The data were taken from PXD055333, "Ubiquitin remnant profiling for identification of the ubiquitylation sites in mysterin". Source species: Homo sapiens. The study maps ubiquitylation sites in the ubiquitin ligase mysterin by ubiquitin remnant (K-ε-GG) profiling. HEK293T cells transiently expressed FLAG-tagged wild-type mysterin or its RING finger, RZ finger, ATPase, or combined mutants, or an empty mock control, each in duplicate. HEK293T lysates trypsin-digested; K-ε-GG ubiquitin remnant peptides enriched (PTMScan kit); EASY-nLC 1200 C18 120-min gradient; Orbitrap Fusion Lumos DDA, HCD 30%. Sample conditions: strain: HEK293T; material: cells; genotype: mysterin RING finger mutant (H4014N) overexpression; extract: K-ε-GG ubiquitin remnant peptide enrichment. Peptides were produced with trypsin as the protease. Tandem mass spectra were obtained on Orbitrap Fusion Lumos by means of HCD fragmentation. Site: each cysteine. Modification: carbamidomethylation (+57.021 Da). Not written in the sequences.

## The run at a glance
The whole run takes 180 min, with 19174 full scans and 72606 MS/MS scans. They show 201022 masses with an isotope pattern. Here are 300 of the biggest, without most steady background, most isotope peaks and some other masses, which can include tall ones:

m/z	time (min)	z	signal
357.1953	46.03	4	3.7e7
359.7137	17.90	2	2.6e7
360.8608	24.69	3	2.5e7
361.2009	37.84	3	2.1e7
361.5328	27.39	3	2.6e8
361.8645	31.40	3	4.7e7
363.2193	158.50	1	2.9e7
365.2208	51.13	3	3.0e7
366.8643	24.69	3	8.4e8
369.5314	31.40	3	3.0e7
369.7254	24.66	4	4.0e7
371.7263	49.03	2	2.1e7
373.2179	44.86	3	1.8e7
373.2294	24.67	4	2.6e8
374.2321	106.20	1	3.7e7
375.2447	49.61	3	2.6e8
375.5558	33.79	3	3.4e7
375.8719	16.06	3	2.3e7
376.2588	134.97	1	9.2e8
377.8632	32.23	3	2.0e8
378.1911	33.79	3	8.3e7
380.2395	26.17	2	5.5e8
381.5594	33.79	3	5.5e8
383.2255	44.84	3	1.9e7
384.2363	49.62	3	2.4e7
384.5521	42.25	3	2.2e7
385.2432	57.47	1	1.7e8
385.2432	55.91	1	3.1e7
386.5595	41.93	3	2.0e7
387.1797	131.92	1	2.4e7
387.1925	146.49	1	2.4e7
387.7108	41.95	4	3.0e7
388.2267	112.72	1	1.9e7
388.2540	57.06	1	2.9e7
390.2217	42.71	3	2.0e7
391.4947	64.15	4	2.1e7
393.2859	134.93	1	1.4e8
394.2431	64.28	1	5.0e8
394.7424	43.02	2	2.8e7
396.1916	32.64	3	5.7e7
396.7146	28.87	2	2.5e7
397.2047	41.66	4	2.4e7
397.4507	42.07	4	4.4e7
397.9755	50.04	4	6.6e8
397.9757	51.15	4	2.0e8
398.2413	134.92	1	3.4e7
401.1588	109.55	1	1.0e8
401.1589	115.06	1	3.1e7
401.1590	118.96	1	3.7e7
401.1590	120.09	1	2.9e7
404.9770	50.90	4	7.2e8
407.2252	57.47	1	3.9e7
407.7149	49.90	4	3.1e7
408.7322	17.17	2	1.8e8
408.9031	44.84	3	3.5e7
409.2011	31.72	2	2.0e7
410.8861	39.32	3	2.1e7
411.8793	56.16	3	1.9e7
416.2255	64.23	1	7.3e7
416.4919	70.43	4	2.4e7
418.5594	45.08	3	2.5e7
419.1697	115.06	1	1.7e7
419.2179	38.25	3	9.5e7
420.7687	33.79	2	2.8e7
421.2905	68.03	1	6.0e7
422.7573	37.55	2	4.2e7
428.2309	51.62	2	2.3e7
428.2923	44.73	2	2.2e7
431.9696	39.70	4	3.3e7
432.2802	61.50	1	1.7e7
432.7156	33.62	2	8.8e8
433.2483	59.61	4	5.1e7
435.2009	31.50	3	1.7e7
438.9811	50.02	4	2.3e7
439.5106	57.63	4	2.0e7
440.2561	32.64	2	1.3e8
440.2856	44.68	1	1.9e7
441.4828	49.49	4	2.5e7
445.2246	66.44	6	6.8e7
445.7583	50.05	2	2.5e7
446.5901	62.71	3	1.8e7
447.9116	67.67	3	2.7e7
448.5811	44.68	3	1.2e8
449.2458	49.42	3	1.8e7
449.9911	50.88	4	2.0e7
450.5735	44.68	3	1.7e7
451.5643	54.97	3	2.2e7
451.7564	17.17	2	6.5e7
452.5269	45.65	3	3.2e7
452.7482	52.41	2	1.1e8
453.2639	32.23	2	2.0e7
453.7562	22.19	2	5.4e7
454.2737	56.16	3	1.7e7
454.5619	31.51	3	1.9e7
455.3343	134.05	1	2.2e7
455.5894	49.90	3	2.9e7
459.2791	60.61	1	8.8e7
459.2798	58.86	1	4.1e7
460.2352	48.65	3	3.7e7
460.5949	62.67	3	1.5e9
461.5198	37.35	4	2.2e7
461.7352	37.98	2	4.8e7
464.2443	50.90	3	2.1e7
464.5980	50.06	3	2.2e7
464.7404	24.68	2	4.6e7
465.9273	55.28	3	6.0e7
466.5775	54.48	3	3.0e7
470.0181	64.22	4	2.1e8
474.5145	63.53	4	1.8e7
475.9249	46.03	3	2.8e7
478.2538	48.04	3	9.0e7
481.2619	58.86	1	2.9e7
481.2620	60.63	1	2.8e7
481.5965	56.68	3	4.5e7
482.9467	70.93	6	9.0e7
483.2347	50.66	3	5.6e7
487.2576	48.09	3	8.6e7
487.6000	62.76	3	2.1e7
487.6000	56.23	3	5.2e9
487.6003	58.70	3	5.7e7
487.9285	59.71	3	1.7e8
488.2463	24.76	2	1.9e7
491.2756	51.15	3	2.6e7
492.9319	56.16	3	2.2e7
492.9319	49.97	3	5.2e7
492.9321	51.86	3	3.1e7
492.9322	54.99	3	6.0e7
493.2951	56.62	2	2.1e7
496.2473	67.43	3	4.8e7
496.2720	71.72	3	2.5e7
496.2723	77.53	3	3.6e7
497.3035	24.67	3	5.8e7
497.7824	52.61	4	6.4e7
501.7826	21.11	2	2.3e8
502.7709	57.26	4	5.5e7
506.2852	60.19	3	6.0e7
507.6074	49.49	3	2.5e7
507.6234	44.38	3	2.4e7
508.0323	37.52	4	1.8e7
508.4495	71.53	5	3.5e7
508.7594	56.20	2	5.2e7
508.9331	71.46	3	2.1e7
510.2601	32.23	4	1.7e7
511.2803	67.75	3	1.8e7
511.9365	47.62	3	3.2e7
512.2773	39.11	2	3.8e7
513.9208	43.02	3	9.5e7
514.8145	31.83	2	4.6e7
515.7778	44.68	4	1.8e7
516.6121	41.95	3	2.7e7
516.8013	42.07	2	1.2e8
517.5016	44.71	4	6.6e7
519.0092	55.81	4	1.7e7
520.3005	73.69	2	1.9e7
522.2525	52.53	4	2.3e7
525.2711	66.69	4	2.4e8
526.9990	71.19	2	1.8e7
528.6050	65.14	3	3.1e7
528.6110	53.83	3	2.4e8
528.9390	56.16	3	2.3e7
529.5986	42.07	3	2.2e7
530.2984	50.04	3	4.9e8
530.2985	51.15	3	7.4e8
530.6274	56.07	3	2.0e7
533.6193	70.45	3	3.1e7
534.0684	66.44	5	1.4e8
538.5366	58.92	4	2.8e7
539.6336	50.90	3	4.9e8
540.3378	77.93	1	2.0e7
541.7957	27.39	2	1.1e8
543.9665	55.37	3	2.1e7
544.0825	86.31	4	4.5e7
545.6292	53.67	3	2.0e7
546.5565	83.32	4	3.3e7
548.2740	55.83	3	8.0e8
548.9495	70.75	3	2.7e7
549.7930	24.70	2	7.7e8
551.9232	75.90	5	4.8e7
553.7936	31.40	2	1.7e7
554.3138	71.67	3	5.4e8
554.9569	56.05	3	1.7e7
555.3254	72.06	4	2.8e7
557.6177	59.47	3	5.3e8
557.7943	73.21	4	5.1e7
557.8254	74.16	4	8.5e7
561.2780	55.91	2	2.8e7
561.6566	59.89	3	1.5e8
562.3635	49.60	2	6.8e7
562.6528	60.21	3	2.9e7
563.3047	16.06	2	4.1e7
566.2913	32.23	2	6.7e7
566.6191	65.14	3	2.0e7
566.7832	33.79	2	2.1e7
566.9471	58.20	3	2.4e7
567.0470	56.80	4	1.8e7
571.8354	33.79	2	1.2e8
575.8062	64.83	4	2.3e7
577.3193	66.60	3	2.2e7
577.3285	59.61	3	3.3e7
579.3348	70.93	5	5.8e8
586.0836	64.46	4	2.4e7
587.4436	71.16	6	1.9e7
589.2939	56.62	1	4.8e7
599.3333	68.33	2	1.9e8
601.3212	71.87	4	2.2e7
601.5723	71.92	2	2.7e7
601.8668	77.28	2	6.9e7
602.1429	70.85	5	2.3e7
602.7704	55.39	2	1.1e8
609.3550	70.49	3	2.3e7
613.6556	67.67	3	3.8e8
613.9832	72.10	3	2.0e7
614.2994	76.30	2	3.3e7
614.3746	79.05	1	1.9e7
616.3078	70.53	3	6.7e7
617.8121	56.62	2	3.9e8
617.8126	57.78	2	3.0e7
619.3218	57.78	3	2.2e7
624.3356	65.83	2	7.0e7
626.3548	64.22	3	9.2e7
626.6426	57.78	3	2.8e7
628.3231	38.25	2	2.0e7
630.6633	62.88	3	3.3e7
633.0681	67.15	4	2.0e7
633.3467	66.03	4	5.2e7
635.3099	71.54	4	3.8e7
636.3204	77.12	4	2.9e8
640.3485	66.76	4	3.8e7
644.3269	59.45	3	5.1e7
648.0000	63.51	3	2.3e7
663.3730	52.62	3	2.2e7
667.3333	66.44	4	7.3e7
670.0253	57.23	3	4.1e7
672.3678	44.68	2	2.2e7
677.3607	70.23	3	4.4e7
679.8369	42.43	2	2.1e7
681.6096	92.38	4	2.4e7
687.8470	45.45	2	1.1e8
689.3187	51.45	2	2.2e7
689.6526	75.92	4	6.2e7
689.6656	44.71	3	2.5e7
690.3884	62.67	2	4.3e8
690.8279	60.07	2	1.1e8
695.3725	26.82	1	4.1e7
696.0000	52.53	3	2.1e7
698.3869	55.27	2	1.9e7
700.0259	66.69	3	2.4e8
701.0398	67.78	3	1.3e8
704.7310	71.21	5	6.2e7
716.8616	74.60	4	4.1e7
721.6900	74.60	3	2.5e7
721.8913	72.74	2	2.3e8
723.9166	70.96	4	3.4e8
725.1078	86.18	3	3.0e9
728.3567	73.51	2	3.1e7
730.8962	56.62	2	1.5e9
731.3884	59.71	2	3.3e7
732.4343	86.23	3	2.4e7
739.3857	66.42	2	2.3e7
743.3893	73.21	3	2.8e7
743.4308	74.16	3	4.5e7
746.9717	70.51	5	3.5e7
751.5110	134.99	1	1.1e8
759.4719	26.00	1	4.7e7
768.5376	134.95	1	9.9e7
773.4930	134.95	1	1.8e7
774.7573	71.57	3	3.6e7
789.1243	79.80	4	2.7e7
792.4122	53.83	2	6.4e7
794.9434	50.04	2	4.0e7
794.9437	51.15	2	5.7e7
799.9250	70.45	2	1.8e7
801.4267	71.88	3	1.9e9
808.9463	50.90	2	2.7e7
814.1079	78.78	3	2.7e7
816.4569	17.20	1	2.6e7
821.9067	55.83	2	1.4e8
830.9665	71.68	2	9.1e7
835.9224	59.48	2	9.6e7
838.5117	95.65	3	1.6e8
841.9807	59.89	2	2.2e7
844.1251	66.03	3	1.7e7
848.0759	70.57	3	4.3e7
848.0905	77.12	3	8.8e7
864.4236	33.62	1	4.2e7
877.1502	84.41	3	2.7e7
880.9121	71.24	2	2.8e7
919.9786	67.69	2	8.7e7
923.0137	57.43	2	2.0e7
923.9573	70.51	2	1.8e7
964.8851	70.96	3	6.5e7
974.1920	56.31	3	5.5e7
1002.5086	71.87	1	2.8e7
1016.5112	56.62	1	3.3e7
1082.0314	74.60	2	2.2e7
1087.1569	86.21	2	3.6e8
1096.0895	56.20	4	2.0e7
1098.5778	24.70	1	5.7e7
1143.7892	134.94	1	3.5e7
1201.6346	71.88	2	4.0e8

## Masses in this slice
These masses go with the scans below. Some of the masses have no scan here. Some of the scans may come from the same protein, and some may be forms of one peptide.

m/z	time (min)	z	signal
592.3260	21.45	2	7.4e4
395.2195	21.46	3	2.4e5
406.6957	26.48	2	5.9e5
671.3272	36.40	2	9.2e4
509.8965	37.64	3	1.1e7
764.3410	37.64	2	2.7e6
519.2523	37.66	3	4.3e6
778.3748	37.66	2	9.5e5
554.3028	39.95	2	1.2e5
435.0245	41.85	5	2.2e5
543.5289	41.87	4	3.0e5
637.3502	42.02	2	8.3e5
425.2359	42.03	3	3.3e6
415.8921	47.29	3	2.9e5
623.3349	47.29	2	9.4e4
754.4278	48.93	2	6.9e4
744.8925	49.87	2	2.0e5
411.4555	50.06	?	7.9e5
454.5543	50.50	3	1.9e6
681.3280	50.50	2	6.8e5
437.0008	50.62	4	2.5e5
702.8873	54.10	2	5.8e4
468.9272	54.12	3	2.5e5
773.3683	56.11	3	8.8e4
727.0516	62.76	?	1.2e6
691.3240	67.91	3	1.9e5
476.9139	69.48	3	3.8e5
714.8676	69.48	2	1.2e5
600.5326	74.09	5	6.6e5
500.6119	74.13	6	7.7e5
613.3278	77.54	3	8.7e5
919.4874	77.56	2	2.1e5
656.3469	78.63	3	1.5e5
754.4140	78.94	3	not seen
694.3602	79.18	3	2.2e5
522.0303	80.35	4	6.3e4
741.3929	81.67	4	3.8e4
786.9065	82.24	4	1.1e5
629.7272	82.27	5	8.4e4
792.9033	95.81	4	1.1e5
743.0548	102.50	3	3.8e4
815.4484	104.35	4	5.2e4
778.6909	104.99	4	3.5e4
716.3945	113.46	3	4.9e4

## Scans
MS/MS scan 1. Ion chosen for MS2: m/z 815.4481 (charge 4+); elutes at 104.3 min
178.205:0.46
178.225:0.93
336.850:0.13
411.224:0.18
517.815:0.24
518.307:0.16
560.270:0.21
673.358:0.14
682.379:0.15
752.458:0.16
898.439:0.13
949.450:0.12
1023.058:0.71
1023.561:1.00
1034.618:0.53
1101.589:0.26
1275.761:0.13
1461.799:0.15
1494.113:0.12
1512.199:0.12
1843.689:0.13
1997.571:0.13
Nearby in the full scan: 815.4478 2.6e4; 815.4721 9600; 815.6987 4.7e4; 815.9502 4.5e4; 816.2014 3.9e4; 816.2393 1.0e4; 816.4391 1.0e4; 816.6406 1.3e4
Peak annotations: 1034.618: y9 | 517.815: y9++ | 1275.761: y12 | 1023.058: y18++ | 682.379: y18+++ | 752.458: b7 | 1101.589: b10 | 411.224: b4-H2O | 673.358: PIYEGI internal | 1023.561: y18++ isotope
Peptide call: ESLVLPIYEGIPVLNCWGALPLGGK[GG]ALHK [0.50] / ESLVLPIYEGIPVLNCWGALPLGGKALHK[GG] [0.05]
The fragments leave the site open.
From: Actin-related protein 10 (ACTR10, Q9NZ32), if the peptide is right

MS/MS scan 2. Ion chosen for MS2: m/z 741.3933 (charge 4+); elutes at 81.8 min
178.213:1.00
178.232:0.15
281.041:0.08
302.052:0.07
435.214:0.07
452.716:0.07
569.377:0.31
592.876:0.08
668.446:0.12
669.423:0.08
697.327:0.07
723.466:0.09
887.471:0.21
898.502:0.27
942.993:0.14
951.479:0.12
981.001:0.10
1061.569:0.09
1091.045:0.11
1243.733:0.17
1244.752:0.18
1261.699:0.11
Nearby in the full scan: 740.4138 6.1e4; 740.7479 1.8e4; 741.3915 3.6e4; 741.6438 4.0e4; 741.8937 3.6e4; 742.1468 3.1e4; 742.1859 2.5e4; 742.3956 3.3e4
Peak annotations: 1243.733: y10 | 887.471: y14++ | 569.377: b5 | 668.446: b6 | 898.502: b8 | 1061.569: b9 | 942.993: y15-NH3++ | 1091.045: b19-H2O++
Peptide call: RLSVLVDDYQMDFHPSPVVLK[GG]VYK [0.80] / RLSVLVDDYQMDFHPSPVVLKVYK[GG] [0.05]
The fragments leave the site open.
From: Mitofusin-2 (MFN2, O95140)

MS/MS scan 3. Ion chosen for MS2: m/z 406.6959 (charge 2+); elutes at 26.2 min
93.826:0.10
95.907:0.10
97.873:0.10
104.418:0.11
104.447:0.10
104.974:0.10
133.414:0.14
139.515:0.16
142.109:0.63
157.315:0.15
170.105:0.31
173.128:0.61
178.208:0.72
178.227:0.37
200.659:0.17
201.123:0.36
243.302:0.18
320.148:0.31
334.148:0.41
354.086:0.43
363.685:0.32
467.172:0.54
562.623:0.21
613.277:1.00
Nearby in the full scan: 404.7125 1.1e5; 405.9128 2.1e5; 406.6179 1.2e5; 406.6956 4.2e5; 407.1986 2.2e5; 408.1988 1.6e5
Peak annotations: -
Peptide call: no confident match

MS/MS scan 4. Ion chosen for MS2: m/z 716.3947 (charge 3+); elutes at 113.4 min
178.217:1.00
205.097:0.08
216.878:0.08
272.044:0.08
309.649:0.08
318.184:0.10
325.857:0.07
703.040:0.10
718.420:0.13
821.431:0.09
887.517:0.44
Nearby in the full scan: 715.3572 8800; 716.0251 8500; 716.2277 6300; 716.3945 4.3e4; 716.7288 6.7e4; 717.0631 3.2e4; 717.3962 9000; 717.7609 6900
Peak annotations: 887.517: y8 | 205.097: b2 | 318.184: b3
Peptide call: GFLFGPSLAQELGLGCVLIR [0.60]
From: Adenine phosphoribosyltransferase (APRT, P07741), if the peptide is right

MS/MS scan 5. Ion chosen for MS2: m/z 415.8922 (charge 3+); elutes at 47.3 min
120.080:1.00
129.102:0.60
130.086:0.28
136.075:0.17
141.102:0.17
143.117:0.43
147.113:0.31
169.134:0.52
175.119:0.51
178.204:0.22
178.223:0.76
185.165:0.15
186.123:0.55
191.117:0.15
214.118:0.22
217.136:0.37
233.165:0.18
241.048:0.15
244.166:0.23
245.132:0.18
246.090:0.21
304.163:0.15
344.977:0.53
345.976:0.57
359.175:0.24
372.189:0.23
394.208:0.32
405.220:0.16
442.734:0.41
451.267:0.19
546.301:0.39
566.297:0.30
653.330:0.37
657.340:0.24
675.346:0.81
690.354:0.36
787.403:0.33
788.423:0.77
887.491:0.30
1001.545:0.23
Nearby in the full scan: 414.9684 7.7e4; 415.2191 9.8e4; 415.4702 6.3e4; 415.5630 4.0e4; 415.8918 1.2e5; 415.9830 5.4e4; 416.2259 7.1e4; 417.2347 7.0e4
Peak annotations: 175.119: y1 | 304.163: y2 | 546.301: y3 | 675.346: y4 | 788.423: y5 | 887.491: y6 | 1001.545: y7 | 245.132: b2 | 359.175: b3 | 657.340: y4-H2O | 217.136: a2
Peptide call: LMNVIEK[GG]ER [0.99]
From: Replication factor C subunit 2 (RFC2, P35250)

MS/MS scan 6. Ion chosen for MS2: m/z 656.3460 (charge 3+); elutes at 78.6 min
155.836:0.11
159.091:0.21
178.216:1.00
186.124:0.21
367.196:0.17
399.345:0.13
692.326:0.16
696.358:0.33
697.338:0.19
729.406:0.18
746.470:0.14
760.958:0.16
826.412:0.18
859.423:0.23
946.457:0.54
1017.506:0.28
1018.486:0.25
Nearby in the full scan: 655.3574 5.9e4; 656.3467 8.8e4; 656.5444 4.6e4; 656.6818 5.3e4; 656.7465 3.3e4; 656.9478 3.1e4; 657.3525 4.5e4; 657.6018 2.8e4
Peak annotations: 367.196: y3 | 696.358: y6 | 859.423: y7 | 946.457: y8 | 186.124: b2 | 826.412: y15-NH3++ | 159.091: immonium W
Peptide call: GKLPGPTLWASYSLEYGK [0.90]
From: Adenine phosphoribosyltransferase (APRT, P07741)

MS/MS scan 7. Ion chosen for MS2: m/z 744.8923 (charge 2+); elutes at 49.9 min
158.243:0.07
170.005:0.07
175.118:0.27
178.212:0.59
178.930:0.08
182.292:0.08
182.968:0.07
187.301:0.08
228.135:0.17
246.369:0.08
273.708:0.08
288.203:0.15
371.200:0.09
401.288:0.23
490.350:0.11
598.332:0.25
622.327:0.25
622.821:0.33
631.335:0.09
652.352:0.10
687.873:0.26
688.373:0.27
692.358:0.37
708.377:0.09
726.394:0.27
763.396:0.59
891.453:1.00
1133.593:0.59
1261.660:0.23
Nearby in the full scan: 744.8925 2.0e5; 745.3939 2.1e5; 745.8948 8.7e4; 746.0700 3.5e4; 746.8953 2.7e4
Peak annotations: 175.118: y1 | 288.203: y2 | 401.288: y3 | 692.358: y5 | 763.396: y6 | 891.453: y7 | 1133.593: y8 | 1261.660: y9 | 631.335: y9++ | 228.135: b3 | 598.332: b5 | 726.394: b6 | 622.821: y9-NH3++ | 708.377: b6-H2O
Peptide call: AGVQK[GG]QACMLIR [0.99]
From: Armadillo repeat-containing protein 6 (ARMC6, Q6NXE6)

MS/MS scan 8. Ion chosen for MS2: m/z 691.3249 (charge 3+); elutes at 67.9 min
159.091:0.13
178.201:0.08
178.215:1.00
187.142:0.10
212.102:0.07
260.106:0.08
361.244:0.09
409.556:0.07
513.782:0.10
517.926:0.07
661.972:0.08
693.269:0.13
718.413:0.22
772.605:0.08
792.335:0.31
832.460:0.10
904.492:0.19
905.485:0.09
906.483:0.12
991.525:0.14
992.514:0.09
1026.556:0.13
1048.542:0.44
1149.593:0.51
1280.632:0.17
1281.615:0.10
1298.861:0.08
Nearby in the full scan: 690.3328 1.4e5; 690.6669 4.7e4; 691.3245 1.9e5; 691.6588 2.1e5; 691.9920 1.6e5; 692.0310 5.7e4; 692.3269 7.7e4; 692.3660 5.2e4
Peak annotations: 361.244: y3 | 718.413: y5 | 904.492: y6 | 991.525: y7 | 1048.542: y8 | 1149.593: y9 | 1280.632: y10 | 693.269: b6 | 792.335: b7 | 212.102: PN internal | 260.106: CV internal | 159.091: immonium W
Peptide call: APNYSCVMTGSWDK[GG]TLK [0.99]
From: mRNA export factor RAE1 (RAE1, P78406)

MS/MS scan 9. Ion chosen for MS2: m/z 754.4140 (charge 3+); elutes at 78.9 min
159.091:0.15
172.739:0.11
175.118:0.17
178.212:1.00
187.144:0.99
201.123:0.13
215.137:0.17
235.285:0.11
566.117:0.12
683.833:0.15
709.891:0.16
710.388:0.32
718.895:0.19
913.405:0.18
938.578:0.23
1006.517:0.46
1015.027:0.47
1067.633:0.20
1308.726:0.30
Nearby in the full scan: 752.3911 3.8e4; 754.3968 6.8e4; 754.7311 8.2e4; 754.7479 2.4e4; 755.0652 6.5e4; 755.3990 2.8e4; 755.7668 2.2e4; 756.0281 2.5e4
Peak annotations: -
Peptide call: none found

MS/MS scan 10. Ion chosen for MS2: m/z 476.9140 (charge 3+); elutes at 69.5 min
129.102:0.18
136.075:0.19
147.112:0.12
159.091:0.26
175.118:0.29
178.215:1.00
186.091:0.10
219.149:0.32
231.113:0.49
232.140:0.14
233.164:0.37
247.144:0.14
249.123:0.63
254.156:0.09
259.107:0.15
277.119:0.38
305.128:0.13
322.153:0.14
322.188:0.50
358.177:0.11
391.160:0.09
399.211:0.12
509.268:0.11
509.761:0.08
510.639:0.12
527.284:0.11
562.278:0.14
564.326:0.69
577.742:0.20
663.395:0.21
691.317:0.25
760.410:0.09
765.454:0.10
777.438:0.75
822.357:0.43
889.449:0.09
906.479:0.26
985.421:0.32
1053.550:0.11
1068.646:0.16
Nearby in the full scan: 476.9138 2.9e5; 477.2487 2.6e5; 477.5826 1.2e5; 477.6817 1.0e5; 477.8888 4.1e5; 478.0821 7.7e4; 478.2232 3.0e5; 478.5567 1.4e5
Peak annotations: 175.118: y1 | 322.188: y2 | 564.326: y3 | 663.395: y4 | 777.438: y5 | 906.479: y6 | 1053.550: y7 | 527.284: y7++ | 277.119: b2 | 760.410: y5-NH3 | 889.449: y6-NH3 | 259.107: b2-H2O | 358.177: b3-H2O | 249.123: a2 | 219.149: FV-CO internal | 247.144: FV internal | 391.160: FEN internal
Peptide call: EFVFENVK[GG]FR [0.99]
From: Inositol polyphosphate 5-phosphatase OCRL (OCRL, Q01968)
Looks chimeric with: FIWYMEYSHR (3+, m/z 477.89): 399.211: y3 | 562.278: y4 | 691.317: y5 | 822.357: y6 | 985.421: y7

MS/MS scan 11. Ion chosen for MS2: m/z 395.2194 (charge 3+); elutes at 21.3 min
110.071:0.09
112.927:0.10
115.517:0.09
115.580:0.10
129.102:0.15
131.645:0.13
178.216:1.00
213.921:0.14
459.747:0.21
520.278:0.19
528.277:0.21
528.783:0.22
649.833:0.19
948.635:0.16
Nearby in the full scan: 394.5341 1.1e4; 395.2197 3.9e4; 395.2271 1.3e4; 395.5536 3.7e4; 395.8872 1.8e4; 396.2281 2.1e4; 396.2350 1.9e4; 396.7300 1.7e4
Peak annotations: 520.278: y4 | 459.747: y7++ | 528.277: y8++ | 110.071: immonium H | 528.783: y8++ isotope
Peptide call: KHNQRPTFR [0.90]
From: Filamin-A (FLNA, P21333)

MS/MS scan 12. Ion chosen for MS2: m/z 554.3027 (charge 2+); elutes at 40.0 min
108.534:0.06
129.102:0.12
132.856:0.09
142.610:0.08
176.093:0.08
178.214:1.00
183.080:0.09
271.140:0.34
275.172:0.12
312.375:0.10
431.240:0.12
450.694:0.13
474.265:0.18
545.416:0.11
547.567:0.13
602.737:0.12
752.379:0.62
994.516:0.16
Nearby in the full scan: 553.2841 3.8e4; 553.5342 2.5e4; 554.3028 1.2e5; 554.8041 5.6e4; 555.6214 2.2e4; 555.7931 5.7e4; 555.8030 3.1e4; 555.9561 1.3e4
Peak annotations: 275.172: y2 | 474.265: y4 | 752.379: y6 | 994.516: y7 | 129.102: y1-H2O
Peptide call: IK[GG]MFAQQK [0.99]
From: Replication factor C subunit 2 (RFC2, P35250)

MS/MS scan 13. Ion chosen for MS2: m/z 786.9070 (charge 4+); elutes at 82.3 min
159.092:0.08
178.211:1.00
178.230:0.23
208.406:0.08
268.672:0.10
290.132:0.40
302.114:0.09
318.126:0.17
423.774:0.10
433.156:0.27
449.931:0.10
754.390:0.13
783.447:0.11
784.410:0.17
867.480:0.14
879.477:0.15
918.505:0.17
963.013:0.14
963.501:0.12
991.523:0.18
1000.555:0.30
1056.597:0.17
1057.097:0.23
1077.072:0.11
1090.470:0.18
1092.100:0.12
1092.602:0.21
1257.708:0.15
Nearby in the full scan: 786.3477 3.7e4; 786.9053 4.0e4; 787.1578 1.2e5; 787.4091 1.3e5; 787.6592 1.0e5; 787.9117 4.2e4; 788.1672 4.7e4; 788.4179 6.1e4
Peak annotations: 879.477: y14++ | 1056.597: y17++ | 1092.100: y18++ | 318.126: b2 | 433.156: b3 | 991.523: y16-NH3++ | 290.132: a2 | 159.092: immonium W | 1057.097: y17++ isotope | 1092.602: y18++ isotope
Peptide call: MWDLSSNQAIQIAQHDAPVK[GG]TIHWIK [0.55] / MWDLSSNQAIQIAQHDAPVKTIHWIK[GG] [0.05]
The fragments leave the site open.
From: mRNA export factor RAE1 (RAE1, P78406), if the peptide is right

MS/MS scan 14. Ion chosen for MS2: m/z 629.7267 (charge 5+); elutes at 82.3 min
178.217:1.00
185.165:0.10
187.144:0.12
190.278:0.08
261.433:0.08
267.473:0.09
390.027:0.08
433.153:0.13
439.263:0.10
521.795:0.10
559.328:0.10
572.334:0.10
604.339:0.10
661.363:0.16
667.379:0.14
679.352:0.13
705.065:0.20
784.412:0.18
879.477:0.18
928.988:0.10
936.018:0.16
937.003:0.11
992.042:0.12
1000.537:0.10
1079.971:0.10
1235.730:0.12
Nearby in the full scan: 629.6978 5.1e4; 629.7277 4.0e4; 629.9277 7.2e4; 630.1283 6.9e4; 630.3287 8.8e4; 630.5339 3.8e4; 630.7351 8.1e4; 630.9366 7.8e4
Peak annotations: 1235.730: y9 | 879.477: y14++ | 936.018: y15++ | 433.153: b3
Peptide call: MWDLSSNQAIQIAQHDAPVK[GG]TIHWIK [0.55] / MWDLSSNQAIQIAQHDAPVKTIHWIK[GG] [0.05]
The fragments leave the site open.
From: mRNA export factor RAE1 (RAE1, P78406), if the peptide is right

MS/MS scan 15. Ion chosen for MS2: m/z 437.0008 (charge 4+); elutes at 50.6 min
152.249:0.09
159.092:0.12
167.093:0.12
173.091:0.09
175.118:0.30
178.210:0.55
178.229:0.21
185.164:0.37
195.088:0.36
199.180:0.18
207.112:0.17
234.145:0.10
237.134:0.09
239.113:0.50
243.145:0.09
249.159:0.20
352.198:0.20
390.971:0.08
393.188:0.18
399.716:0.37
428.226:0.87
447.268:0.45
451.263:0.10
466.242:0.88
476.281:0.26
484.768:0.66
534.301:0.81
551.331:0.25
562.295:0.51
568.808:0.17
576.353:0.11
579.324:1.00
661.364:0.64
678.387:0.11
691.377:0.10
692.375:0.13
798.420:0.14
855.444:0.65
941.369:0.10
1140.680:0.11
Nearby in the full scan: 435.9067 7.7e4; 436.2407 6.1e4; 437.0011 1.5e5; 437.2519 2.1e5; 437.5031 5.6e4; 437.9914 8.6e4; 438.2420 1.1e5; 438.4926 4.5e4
Peak annotations: -
Peptide call: no confident match

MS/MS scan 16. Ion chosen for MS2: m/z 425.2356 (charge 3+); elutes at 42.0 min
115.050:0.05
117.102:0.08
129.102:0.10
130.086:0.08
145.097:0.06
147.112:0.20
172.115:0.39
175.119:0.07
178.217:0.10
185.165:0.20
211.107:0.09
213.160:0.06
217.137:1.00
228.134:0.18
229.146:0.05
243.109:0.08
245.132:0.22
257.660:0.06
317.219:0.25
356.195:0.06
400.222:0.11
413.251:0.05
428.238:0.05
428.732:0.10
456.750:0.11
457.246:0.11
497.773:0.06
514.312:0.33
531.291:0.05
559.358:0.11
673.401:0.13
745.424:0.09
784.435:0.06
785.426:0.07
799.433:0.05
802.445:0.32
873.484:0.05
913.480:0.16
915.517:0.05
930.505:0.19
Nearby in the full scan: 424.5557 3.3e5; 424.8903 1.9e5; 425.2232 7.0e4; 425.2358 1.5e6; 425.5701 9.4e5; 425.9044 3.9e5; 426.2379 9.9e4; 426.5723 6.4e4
Peak annotations: 147.112: y1 | 317.219: y3 | 559.358: y4 | 673.401: y5 | 802.445: y6 | 930.505: y7 | 245.132: b2 | 129.102: y1-H2O | 130.086: y1-NH3 | 784.435: y6-H2O | 913.480: y7-NH3 | 456.750: y7-H2O++ | 457.246: y7-NH3++ | 217.137: a2 | 185.165: IV-CO internal | 213.160: IV internal | 228.134: VQ internal | 413.251: K[GG]GL internal
Peptide call: MIVQENK[GG]GLK [0.99]
From: Armadillo repeat-containing protein 6 (ARMC6, Q6NXE6)

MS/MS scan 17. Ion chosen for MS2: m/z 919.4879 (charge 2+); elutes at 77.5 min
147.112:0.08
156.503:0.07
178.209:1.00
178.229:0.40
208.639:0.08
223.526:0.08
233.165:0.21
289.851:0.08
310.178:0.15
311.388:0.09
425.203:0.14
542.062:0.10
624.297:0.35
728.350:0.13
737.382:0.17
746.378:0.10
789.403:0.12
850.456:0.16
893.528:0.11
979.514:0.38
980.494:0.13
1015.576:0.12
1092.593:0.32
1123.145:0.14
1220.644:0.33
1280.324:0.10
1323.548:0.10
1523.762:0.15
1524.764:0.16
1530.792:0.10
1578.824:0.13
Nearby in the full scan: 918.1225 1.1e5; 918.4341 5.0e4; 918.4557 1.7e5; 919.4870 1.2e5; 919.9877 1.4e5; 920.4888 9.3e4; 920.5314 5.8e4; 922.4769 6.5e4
Peak annotations: 147.112: y1 | 310.178: y2 | 425.203: y3 | 624.297: y5 | 737.382: y6 | 850.456: y7 | 979.514: y8 | 1092.593: y9 | 1220.644: y10 | 789.403: y12++ | 746.378: b5 | 233.165: a2
Peptide call: FIDK[GG]QLELLAQDYK [0.99]
From: Mitofusin-2 (MFN2, O95140)

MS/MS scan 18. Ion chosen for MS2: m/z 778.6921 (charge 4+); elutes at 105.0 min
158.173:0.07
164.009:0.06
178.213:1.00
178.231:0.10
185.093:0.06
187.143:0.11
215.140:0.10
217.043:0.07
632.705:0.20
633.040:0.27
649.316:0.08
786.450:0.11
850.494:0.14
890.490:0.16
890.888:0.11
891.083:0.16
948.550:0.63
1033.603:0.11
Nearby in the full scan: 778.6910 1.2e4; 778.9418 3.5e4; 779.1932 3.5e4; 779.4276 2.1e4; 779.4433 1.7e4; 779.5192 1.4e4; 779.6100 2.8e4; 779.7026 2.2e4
Peak annotations: 786.450: y13++ | 850.494: y14++ | 948.550: y16++ | 632.705: y16+++ | 1033.603: y18++ | 215.140: b2 | 187.143: a2 | 633.040: y16+++ isotope
Peptide call: TIIGSFN[Deamidated]GALAAVPVQDLGSTVIK[GG]EVLKR [0.50]
From: Acetyl-CoA acetyltransferase, cytosolic (ACAT2, Q9BWD1), if the peptide is right

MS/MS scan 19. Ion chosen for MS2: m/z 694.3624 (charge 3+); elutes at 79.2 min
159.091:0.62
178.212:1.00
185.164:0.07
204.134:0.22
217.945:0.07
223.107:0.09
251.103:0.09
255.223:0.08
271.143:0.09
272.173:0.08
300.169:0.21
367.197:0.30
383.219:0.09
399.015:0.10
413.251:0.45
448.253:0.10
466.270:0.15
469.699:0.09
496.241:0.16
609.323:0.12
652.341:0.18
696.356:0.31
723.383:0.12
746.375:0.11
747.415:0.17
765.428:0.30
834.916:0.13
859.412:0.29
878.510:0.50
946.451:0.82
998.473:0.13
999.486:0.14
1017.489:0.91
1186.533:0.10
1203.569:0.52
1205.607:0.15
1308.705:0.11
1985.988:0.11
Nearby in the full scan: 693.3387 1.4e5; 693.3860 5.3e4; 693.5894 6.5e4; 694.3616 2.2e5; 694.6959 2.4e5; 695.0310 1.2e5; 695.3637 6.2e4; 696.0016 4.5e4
Relative to scan 6, this peptide measures about 114.05 Da heavier. The peaks in common include scan 6's y3, y6, y7 and y8. Shifted by that mass: scan 6's b2 to 300.169.
Peak annotations: 204.134: y2 | 367.197: y3 | 496.241: y4 | 609.323: y5 | 696.356: y6 | 859.412: y7 | 946.451: y8 | 1017.489: y9 | 1203.569: y10 | 834.916: y15++ | 300.169: b2 | 413.251: b3 | 765.428: b7 | 383.219: b7++ | 878.510: b8 | 999.486: y9-H2O | 1186.533: y10-NH3 | 747.415: b7-H2O | 272.173: a2 | 223.107: SY-CO internal | 251.103: SY internal | 652.341: PGPTLW internal | 159.091: immonium W
Peptide call: GK[GG]LPGPTLWASYSLEYGK [0.99]
From: Adenine phosphoribosyltransferase (APRT, P07741)

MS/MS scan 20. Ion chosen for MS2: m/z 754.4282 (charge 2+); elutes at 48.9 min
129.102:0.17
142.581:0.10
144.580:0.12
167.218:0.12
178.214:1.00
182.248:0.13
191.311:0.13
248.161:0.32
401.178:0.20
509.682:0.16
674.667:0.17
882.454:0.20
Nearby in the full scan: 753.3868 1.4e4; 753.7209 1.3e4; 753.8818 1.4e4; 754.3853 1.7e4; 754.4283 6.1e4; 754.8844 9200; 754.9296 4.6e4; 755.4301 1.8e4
Peak annotations: 248.161: y2 | 882.454: y8 | 129.102: y1-H2O
Peptide call: KAALK[GG]TASDFITK [0.50] / K[GG]AALKTASDFITK [0.10]
The fragments leave the site open.
From: Gelsolin (GSN, P06396), if the peptide is right

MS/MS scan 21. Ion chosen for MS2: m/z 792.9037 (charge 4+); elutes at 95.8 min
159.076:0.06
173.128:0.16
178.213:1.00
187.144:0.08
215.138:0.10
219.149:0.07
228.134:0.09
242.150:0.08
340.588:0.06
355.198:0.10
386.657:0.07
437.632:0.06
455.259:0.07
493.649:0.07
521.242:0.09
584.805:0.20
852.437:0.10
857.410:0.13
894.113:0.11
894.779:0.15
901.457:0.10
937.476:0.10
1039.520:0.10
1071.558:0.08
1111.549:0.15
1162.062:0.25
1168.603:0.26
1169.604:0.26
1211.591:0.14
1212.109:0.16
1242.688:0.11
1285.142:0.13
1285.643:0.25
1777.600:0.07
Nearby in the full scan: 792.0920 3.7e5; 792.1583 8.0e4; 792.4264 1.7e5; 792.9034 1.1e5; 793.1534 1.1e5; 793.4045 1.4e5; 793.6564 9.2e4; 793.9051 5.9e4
Peak annotations: 857.410: y6 | 1071.558: y8 | 1168.603: y9 | 584.805: y9++ | 1039.520: y15++ | 1111.549: y17++ | 1162.062: y18++ | 1211.591: y19++ | 1285.142: y20++ | 159.076: b2 | 355.198: b4-H2O | 1212.109: b21-H2O++ | 1169.604: y9 isotope | 1285.643: y20++ isotope
Peptide call: SALTVQFVTGSFIEK[GG]YDPTIEDFYRK [0.90]
From: Ras-related protein Rap-2b (RAP2B, P61225)

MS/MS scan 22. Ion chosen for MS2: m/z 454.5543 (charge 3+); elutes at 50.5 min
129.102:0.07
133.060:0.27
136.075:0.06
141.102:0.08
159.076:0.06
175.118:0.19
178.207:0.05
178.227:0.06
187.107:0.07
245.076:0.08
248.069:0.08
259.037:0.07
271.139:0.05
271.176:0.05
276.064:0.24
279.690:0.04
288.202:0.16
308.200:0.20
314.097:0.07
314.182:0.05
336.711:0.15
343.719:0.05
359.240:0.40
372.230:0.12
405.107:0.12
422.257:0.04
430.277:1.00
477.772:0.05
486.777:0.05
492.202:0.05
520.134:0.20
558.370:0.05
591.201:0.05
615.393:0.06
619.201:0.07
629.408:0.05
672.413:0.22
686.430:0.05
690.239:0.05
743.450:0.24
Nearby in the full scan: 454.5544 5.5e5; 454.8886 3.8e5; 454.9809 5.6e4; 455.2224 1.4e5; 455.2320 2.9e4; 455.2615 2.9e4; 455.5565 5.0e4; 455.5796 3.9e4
Peak annotations: 175.118: y1 | 288.202: y2 | 359.240: y3 | 430.277: y4 | 672.413: y5 | 336.711: y5++ | 743.450: y6 | 372.230: y6++ | 276.064: b2 | 405.107: b3 | 520.134: b4 | 619.201: b5 | 690.239: b6 | 271.176: y2-NH3 | 248.069: a2 | 245.076: ED internal | 314.182: AK[GG] internal
Peptide call: DCEDVAK[GG]AALR [0.99]
From: Armadillo repeat-containing protein 6 (ARMC6, Q6NXE6)

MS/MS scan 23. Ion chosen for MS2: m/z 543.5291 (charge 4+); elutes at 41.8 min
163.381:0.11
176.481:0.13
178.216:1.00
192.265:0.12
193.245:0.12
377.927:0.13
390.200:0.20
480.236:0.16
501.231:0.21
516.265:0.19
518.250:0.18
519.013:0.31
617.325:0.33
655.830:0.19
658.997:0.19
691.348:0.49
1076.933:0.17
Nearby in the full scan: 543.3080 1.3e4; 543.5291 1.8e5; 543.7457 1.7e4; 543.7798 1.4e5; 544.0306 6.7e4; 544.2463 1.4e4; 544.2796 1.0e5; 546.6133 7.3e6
Peak annotations: 390.200: y3 | 617.325: y5 | 658.997: y16+++ | 691.348: y17+++ | 655.830: b11++ | 501.231: y4-NH3
Peptide call: VPFGHAHNHAK[GG]MIVQENK [0.90]
From: Armadillo repeat-containing protein 6 (ARMC6, Q6NXE6)

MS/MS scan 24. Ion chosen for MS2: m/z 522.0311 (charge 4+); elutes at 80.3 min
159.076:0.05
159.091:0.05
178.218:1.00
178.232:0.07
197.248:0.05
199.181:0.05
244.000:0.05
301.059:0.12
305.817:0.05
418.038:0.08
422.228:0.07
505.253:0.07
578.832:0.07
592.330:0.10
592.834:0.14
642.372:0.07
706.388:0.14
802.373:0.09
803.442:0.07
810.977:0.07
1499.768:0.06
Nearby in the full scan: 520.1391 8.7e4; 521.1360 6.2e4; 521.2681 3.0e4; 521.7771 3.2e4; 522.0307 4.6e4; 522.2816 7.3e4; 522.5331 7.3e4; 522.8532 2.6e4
Peak annotations: 706.388: y6 | 422.228: y7++ | 592.330: y11++ | 802.373: b6 | 592.834: y11++ isotope
Peptide call: AK[GG]EMDLVGLGLHPLFSSR as its M+1 isotope [0.60]
From: ATP-dependent RNA helicase DDX54 (DDX54, Q8TDD1), if the peptide is right

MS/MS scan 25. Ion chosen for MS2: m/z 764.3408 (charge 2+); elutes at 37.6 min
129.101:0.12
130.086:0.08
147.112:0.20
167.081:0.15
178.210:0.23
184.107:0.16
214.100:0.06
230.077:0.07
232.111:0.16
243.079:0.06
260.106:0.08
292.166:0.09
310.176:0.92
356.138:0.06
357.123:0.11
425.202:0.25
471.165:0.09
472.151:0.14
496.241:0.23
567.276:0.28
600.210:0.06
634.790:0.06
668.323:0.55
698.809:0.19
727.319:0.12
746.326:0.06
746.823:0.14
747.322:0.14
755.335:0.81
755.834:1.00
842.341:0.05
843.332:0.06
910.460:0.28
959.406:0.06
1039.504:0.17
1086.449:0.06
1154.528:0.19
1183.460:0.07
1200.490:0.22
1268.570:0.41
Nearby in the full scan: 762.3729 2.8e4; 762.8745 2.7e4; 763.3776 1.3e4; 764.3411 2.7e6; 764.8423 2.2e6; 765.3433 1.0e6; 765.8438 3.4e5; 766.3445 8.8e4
Peak annotations: 147.112: y1 | 310.176: y2 | 425.202: y3 | 496.241: y4 | 567.276: y5 | 668.323: y6 | 910.460: y7 | 1039.504: y8 | 1154.528: y9 | 1268.570: y10 | 634.790: y10++ | 260.106: b2 | 129.101: y1-H2O | 130.086: y1-NH3 | 292.166: y2-H2O | 243.079: b2-NH3 | 356.138: b3-H2O | 357.123: b3-NH3 | 471.165: b4-H2O | 472.151: b4-NH3 | 600.210: b5-H2O | 842.341: b6-H2O | 843.332: b6-NH3 | 1086.449: b9-NH3 | 1200.490: b10-H2O | 232.111: a2 | 755.335: prec-H2O++ | 230.077: ND internal | 755.834: prec-H2O++ isotope
Peptide call: QMNDEK[GG]TAADYK [0.99]
From: Ubiquitin-like protein NEDD8 (NEDD8, Q15843)

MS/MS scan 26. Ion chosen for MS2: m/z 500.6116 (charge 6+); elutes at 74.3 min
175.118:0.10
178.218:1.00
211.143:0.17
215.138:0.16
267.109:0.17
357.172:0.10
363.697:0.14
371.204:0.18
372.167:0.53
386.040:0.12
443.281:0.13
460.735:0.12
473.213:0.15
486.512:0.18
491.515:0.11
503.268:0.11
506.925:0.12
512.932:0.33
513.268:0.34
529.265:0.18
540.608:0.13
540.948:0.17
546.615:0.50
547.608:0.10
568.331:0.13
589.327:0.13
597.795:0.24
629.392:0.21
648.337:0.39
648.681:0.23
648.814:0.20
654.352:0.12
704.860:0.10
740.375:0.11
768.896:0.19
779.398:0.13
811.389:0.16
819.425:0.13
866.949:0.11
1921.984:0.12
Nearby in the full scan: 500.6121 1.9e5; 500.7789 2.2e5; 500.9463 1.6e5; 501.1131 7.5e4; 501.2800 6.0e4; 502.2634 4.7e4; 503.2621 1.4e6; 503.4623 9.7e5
Peak annotations: 175.118: y1 | 589.327: y5 | 363.697: y6++ | 460.735: y8++ | 529.265: y9++ | 597.795: y10++ | 704.860: y12++ | 740.375: y13++ | 768.896: y14++ | 512.932: y14+++ | 819.425: y15++ | 546.615: y15+++ | 654.352: y18+++ | 357.172: b3 | 568.331: b10++ | 866.949: y16-H2O++ | 371.204: K[GG]AG internal | 513.268: y14+++ isotope
Peptide call: QDLVK[GG]AGVLPLLTGAITHHGHHTDVVR [0.99]
From: Armadillo repeat-containing protein 6 (ARMC6, Q6NXE6)

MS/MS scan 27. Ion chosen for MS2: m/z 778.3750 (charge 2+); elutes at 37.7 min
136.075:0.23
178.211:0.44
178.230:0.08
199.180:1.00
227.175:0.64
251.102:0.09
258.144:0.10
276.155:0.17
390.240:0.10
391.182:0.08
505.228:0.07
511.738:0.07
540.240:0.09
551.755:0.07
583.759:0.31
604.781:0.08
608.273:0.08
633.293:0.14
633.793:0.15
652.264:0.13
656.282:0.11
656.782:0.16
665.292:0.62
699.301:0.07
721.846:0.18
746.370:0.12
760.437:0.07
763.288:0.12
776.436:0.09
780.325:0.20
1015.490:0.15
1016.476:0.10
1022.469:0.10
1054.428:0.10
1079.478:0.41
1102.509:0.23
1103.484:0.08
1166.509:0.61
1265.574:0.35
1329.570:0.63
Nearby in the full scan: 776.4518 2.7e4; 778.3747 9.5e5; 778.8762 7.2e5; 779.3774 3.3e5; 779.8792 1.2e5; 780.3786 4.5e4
Peak annotations: 276.155: y2 | 391.182: y3 | 505.228: y4 | 652.264: y5 | 780.325: y6 | 1022.469: y7 | 511.738: y7++ | 1079.478: y8 | 540.240: y8++ | 1166.509: y9 | 583.759: y9++ | 1329.570: y10 | 665.292: y10++ | 721.846: y11++ | 227.175: b2 | 390.240: b3 | 776.436: b6 | 258.144: y2-H2O | 763.288: y6-NH3 | 1102.509: y9-CH4SO | 1265.574: y10-CH4SO | 633.293: y10-CH4SO++ | 656.282: y10-H2O++ | 656.782: y10-NH3++ | 199.180: a2 | 251.102: YS internal | 136.075: immonium Y | 633.793: y10-CH4SO++ isotope
Peptide call: LIYSGK[GG]QM[Oxidation]NDEK [0.99]
From: Ubiquitin-like protein NEDD8 (NEDD8, Q15843)

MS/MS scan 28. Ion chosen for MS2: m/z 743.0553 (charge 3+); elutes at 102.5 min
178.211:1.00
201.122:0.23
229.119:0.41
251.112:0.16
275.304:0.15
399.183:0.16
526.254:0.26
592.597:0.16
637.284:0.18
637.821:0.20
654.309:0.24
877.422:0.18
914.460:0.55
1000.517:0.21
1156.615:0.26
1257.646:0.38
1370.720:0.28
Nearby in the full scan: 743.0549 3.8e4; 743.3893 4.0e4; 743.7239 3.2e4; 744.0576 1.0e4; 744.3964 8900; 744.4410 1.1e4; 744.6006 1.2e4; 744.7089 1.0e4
Peak annotations: 526.254: y4 | 654.309: y5 | 914.460: y7 | 1257.646: y9 | 1370.720: y10 | 229.119: b2 | 637.284: y5-NH3 | 201.122: a2
Peptide call: LDSEGIELITK[GG]FLQYESK [0.90]
From: Cyclin-dependent kinase 17 (CDK17, Q00537)

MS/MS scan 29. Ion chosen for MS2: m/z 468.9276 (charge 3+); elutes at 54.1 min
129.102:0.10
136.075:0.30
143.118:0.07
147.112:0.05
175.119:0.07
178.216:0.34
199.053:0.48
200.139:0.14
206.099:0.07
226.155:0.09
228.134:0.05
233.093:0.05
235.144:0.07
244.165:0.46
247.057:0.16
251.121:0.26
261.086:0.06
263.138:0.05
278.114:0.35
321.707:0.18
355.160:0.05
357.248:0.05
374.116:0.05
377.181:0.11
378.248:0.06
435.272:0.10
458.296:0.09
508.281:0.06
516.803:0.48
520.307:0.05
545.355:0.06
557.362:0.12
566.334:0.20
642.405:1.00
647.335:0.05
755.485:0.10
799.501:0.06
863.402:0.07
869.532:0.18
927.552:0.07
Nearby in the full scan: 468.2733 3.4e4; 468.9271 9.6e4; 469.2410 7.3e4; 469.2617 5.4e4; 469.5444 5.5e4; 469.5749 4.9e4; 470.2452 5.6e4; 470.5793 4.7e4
Peak annotations: 147.112: y1 | 244.165: y2 | 357.248: y3 | 458.296: y4 | 557.362: y5 | 799.501: y6 | 927.552: y7 | 129.102: y1-H2O | 226.155: y2-H2O | 251.121: a2
Peptide call: MFAQQK[GG]VTLPK [0.99]
From: Replication factor C subunit 2 (RFC2, P35250)

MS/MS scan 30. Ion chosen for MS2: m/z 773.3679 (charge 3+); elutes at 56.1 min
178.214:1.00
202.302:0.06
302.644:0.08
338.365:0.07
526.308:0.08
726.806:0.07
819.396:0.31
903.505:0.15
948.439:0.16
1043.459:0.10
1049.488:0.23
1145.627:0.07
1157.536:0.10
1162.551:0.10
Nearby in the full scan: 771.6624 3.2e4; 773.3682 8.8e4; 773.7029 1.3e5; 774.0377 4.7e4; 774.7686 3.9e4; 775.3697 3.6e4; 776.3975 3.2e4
Peak annotations: 819.396: y6 | 948.439: y7 | 1049.488: y8
Peptide call: VEGTDGHEAFLLTEGSEEK[GG]R [0.90]
From: Mitofusin-2 (MFN2, O95140)

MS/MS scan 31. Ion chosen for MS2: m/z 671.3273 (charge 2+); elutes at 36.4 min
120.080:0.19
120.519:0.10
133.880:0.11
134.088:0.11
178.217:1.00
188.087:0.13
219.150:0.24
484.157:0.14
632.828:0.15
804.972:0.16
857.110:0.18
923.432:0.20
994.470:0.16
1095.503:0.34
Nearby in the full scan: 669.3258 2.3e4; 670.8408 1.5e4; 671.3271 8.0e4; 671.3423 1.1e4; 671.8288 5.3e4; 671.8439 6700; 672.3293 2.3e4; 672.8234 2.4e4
Peak annotations: 923.432: y7 | 994.470: y8 | 1095.503: y9 | 219.150: a2 | 120.080: immonium F
Peptide call: VFTASCDK[GG]TAK [0.75] / VFTASCDKTAK[GG] [0.15]
The fragments leave the site open.
From: mRNA export factor RAE1 (RAE1, P78406)

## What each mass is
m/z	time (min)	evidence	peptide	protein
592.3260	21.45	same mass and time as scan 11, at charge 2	KHNQRPTFR	FLNA
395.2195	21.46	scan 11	KHNQRPTFR	FLNA
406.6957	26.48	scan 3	unknown	-
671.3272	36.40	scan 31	VFTASCDK[GG]TAK (site uncertain)	RAE1
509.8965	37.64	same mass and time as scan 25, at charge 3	QMNDEK[GG]TAADYK	NEDD8
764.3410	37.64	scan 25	QMNDEK[GG]TAADYK	NEDD8
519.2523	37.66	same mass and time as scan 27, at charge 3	LIYSGK[GG]QM[Oxidation]NDEK	NEDD8
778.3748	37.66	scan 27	LIYSGK[GG]QM[Oxidation]NDEK	NEDD8
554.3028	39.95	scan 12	IK[GG]MFAQQK	RFC2
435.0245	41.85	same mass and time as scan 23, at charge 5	VPFGHAHNHAK[GG]MIVQENK	ARMC6
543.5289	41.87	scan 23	VPFGHAHNHAK[GG]MIVQENK	ARMC6
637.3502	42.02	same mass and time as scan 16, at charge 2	MIVQENK[GG]GLK	ARMC6
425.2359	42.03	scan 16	MIVQENK[GG]GLK	ARMC6
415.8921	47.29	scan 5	LMNVIEK[GG]ER	RFC2
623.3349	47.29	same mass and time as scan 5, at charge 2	LMNVIEK[GG]ER	RFC2
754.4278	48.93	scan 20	KAALK[GG]TASDFITK (only a guess)	GSN, if the peptide is right
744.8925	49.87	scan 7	AGVQK[GG]QACMLIR	ARMC6
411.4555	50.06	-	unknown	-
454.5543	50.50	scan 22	DCEDVAK[GG]AALR	ARMC6
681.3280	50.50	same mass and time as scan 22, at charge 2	DCEDVAK[GG]AALR	ARMC6
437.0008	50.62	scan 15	unknown	-
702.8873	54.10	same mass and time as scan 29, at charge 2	MFAQQK[GG]VTLPK	RFC2
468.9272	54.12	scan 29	MFAQQK[GG]VTLPK	RFC2
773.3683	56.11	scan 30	VEGTDGHEAFLLTEGSEEK[GG]R	MFN2
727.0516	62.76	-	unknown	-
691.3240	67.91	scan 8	APNYSCVMTGSWDK[GG]TLK	RAE1
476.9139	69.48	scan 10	EFVFENVK[GG]FR	OCRL
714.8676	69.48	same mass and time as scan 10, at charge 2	EFVFENVK[GG]FR	OCRL
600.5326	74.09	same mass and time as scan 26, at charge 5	QDLVK[GG]AGVLPLLTGAITHHGHHTDVVR	ARMC6
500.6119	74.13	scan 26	QDLVK[GG]AGVLPLLTGAITHHGHHTDVVR	ARMC6
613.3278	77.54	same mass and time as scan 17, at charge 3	FIDK[GG]QLELLAQDYK	MFN2
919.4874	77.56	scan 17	FIDK[GG]QLELLAQDYK	MFN2
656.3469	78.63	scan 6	GKLPGPTLWASYSLEYGK	APRT
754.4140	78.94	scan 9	unknown	-
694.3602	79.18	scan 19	GK[GG]LPGPTLWASYSLEYGK	APRT
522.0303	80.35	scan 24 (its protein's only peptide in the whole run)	AK[GG]EMDLVGLGLHPLFSSR as its M+1 isotope (uncertain)	DDX54, if the peptide is right (rests on one peptide)
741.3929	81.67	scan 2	RLSVLVDDYQMDFHPSPVVLK[GG]VYK (site uncertain)	MFN2
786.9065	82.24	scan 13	MWDLSSNQAIQIAQHDAPVK[GG]TIHWIK (uncertain)	RAE1, if the peptide is right
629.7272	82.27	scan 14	MWDLSSNQAIQIAQHDAPVK[GG]TIHWIK (uncertain)	RAE1, if the peptide is right
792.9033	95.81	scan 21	SALTVQFVTGSFIEK[GG]YDPTIEDFYRK	RAP2B
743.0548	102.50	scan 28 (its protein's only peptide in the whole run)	LDSEGIELITK[GG]FLQYESK	CDK17 (rests on one peptide)
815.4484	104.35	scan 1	ESLVLPIYEGIPVLNCWGALPLGGK[GG]ALHK (uncertain)	ACTR10, if the peptide is right
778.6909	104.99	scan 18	TIIGSFN[Deamidated]GALAAVPVQDLGSTVIK[GG]EVLKR (uncertain)	ACAT2, if the peptide is right
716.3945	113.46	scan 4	GFLFGPSLAQELGLGCVLIR (uncertain)	APRT, if the peptide is right

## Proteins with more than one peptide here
- Scans 2, 17 and 30: 3 peptides of Mitofusin-2 (MFN2, O95140). These scans cover residues 136-155, 403-416 and 440-463 of its 757 residues.
- Scans 5, 12 and 29: 3 peptides of Replication factor C subunit 2 (RFC2, P35250). These scans cover residues 120-132 and 202-210 of its 354 residues.
- Scans 7, 16, 22, 23 and 26: 5 peptides of Armadillo repeat-containing protein 6 (ARMC6, Q6NXE6). These scans cover residues 214-240, 257-277, 428-439 and 470-480 of its 501 residues.
- Scans 8 and 31: 2 peptides of mRNA export factor RAE1 (RAE1, P78406). These scans cover residues 101-111 and 138-154 of its 368 residues. Scans 13 and 14 may belong here too.
- Scans 25 and 27: 2 peptides of Ubiquitin-like protein NEDD8 (NEDD8, Q15843). These scans cover residues 43-60 of its 81 residues.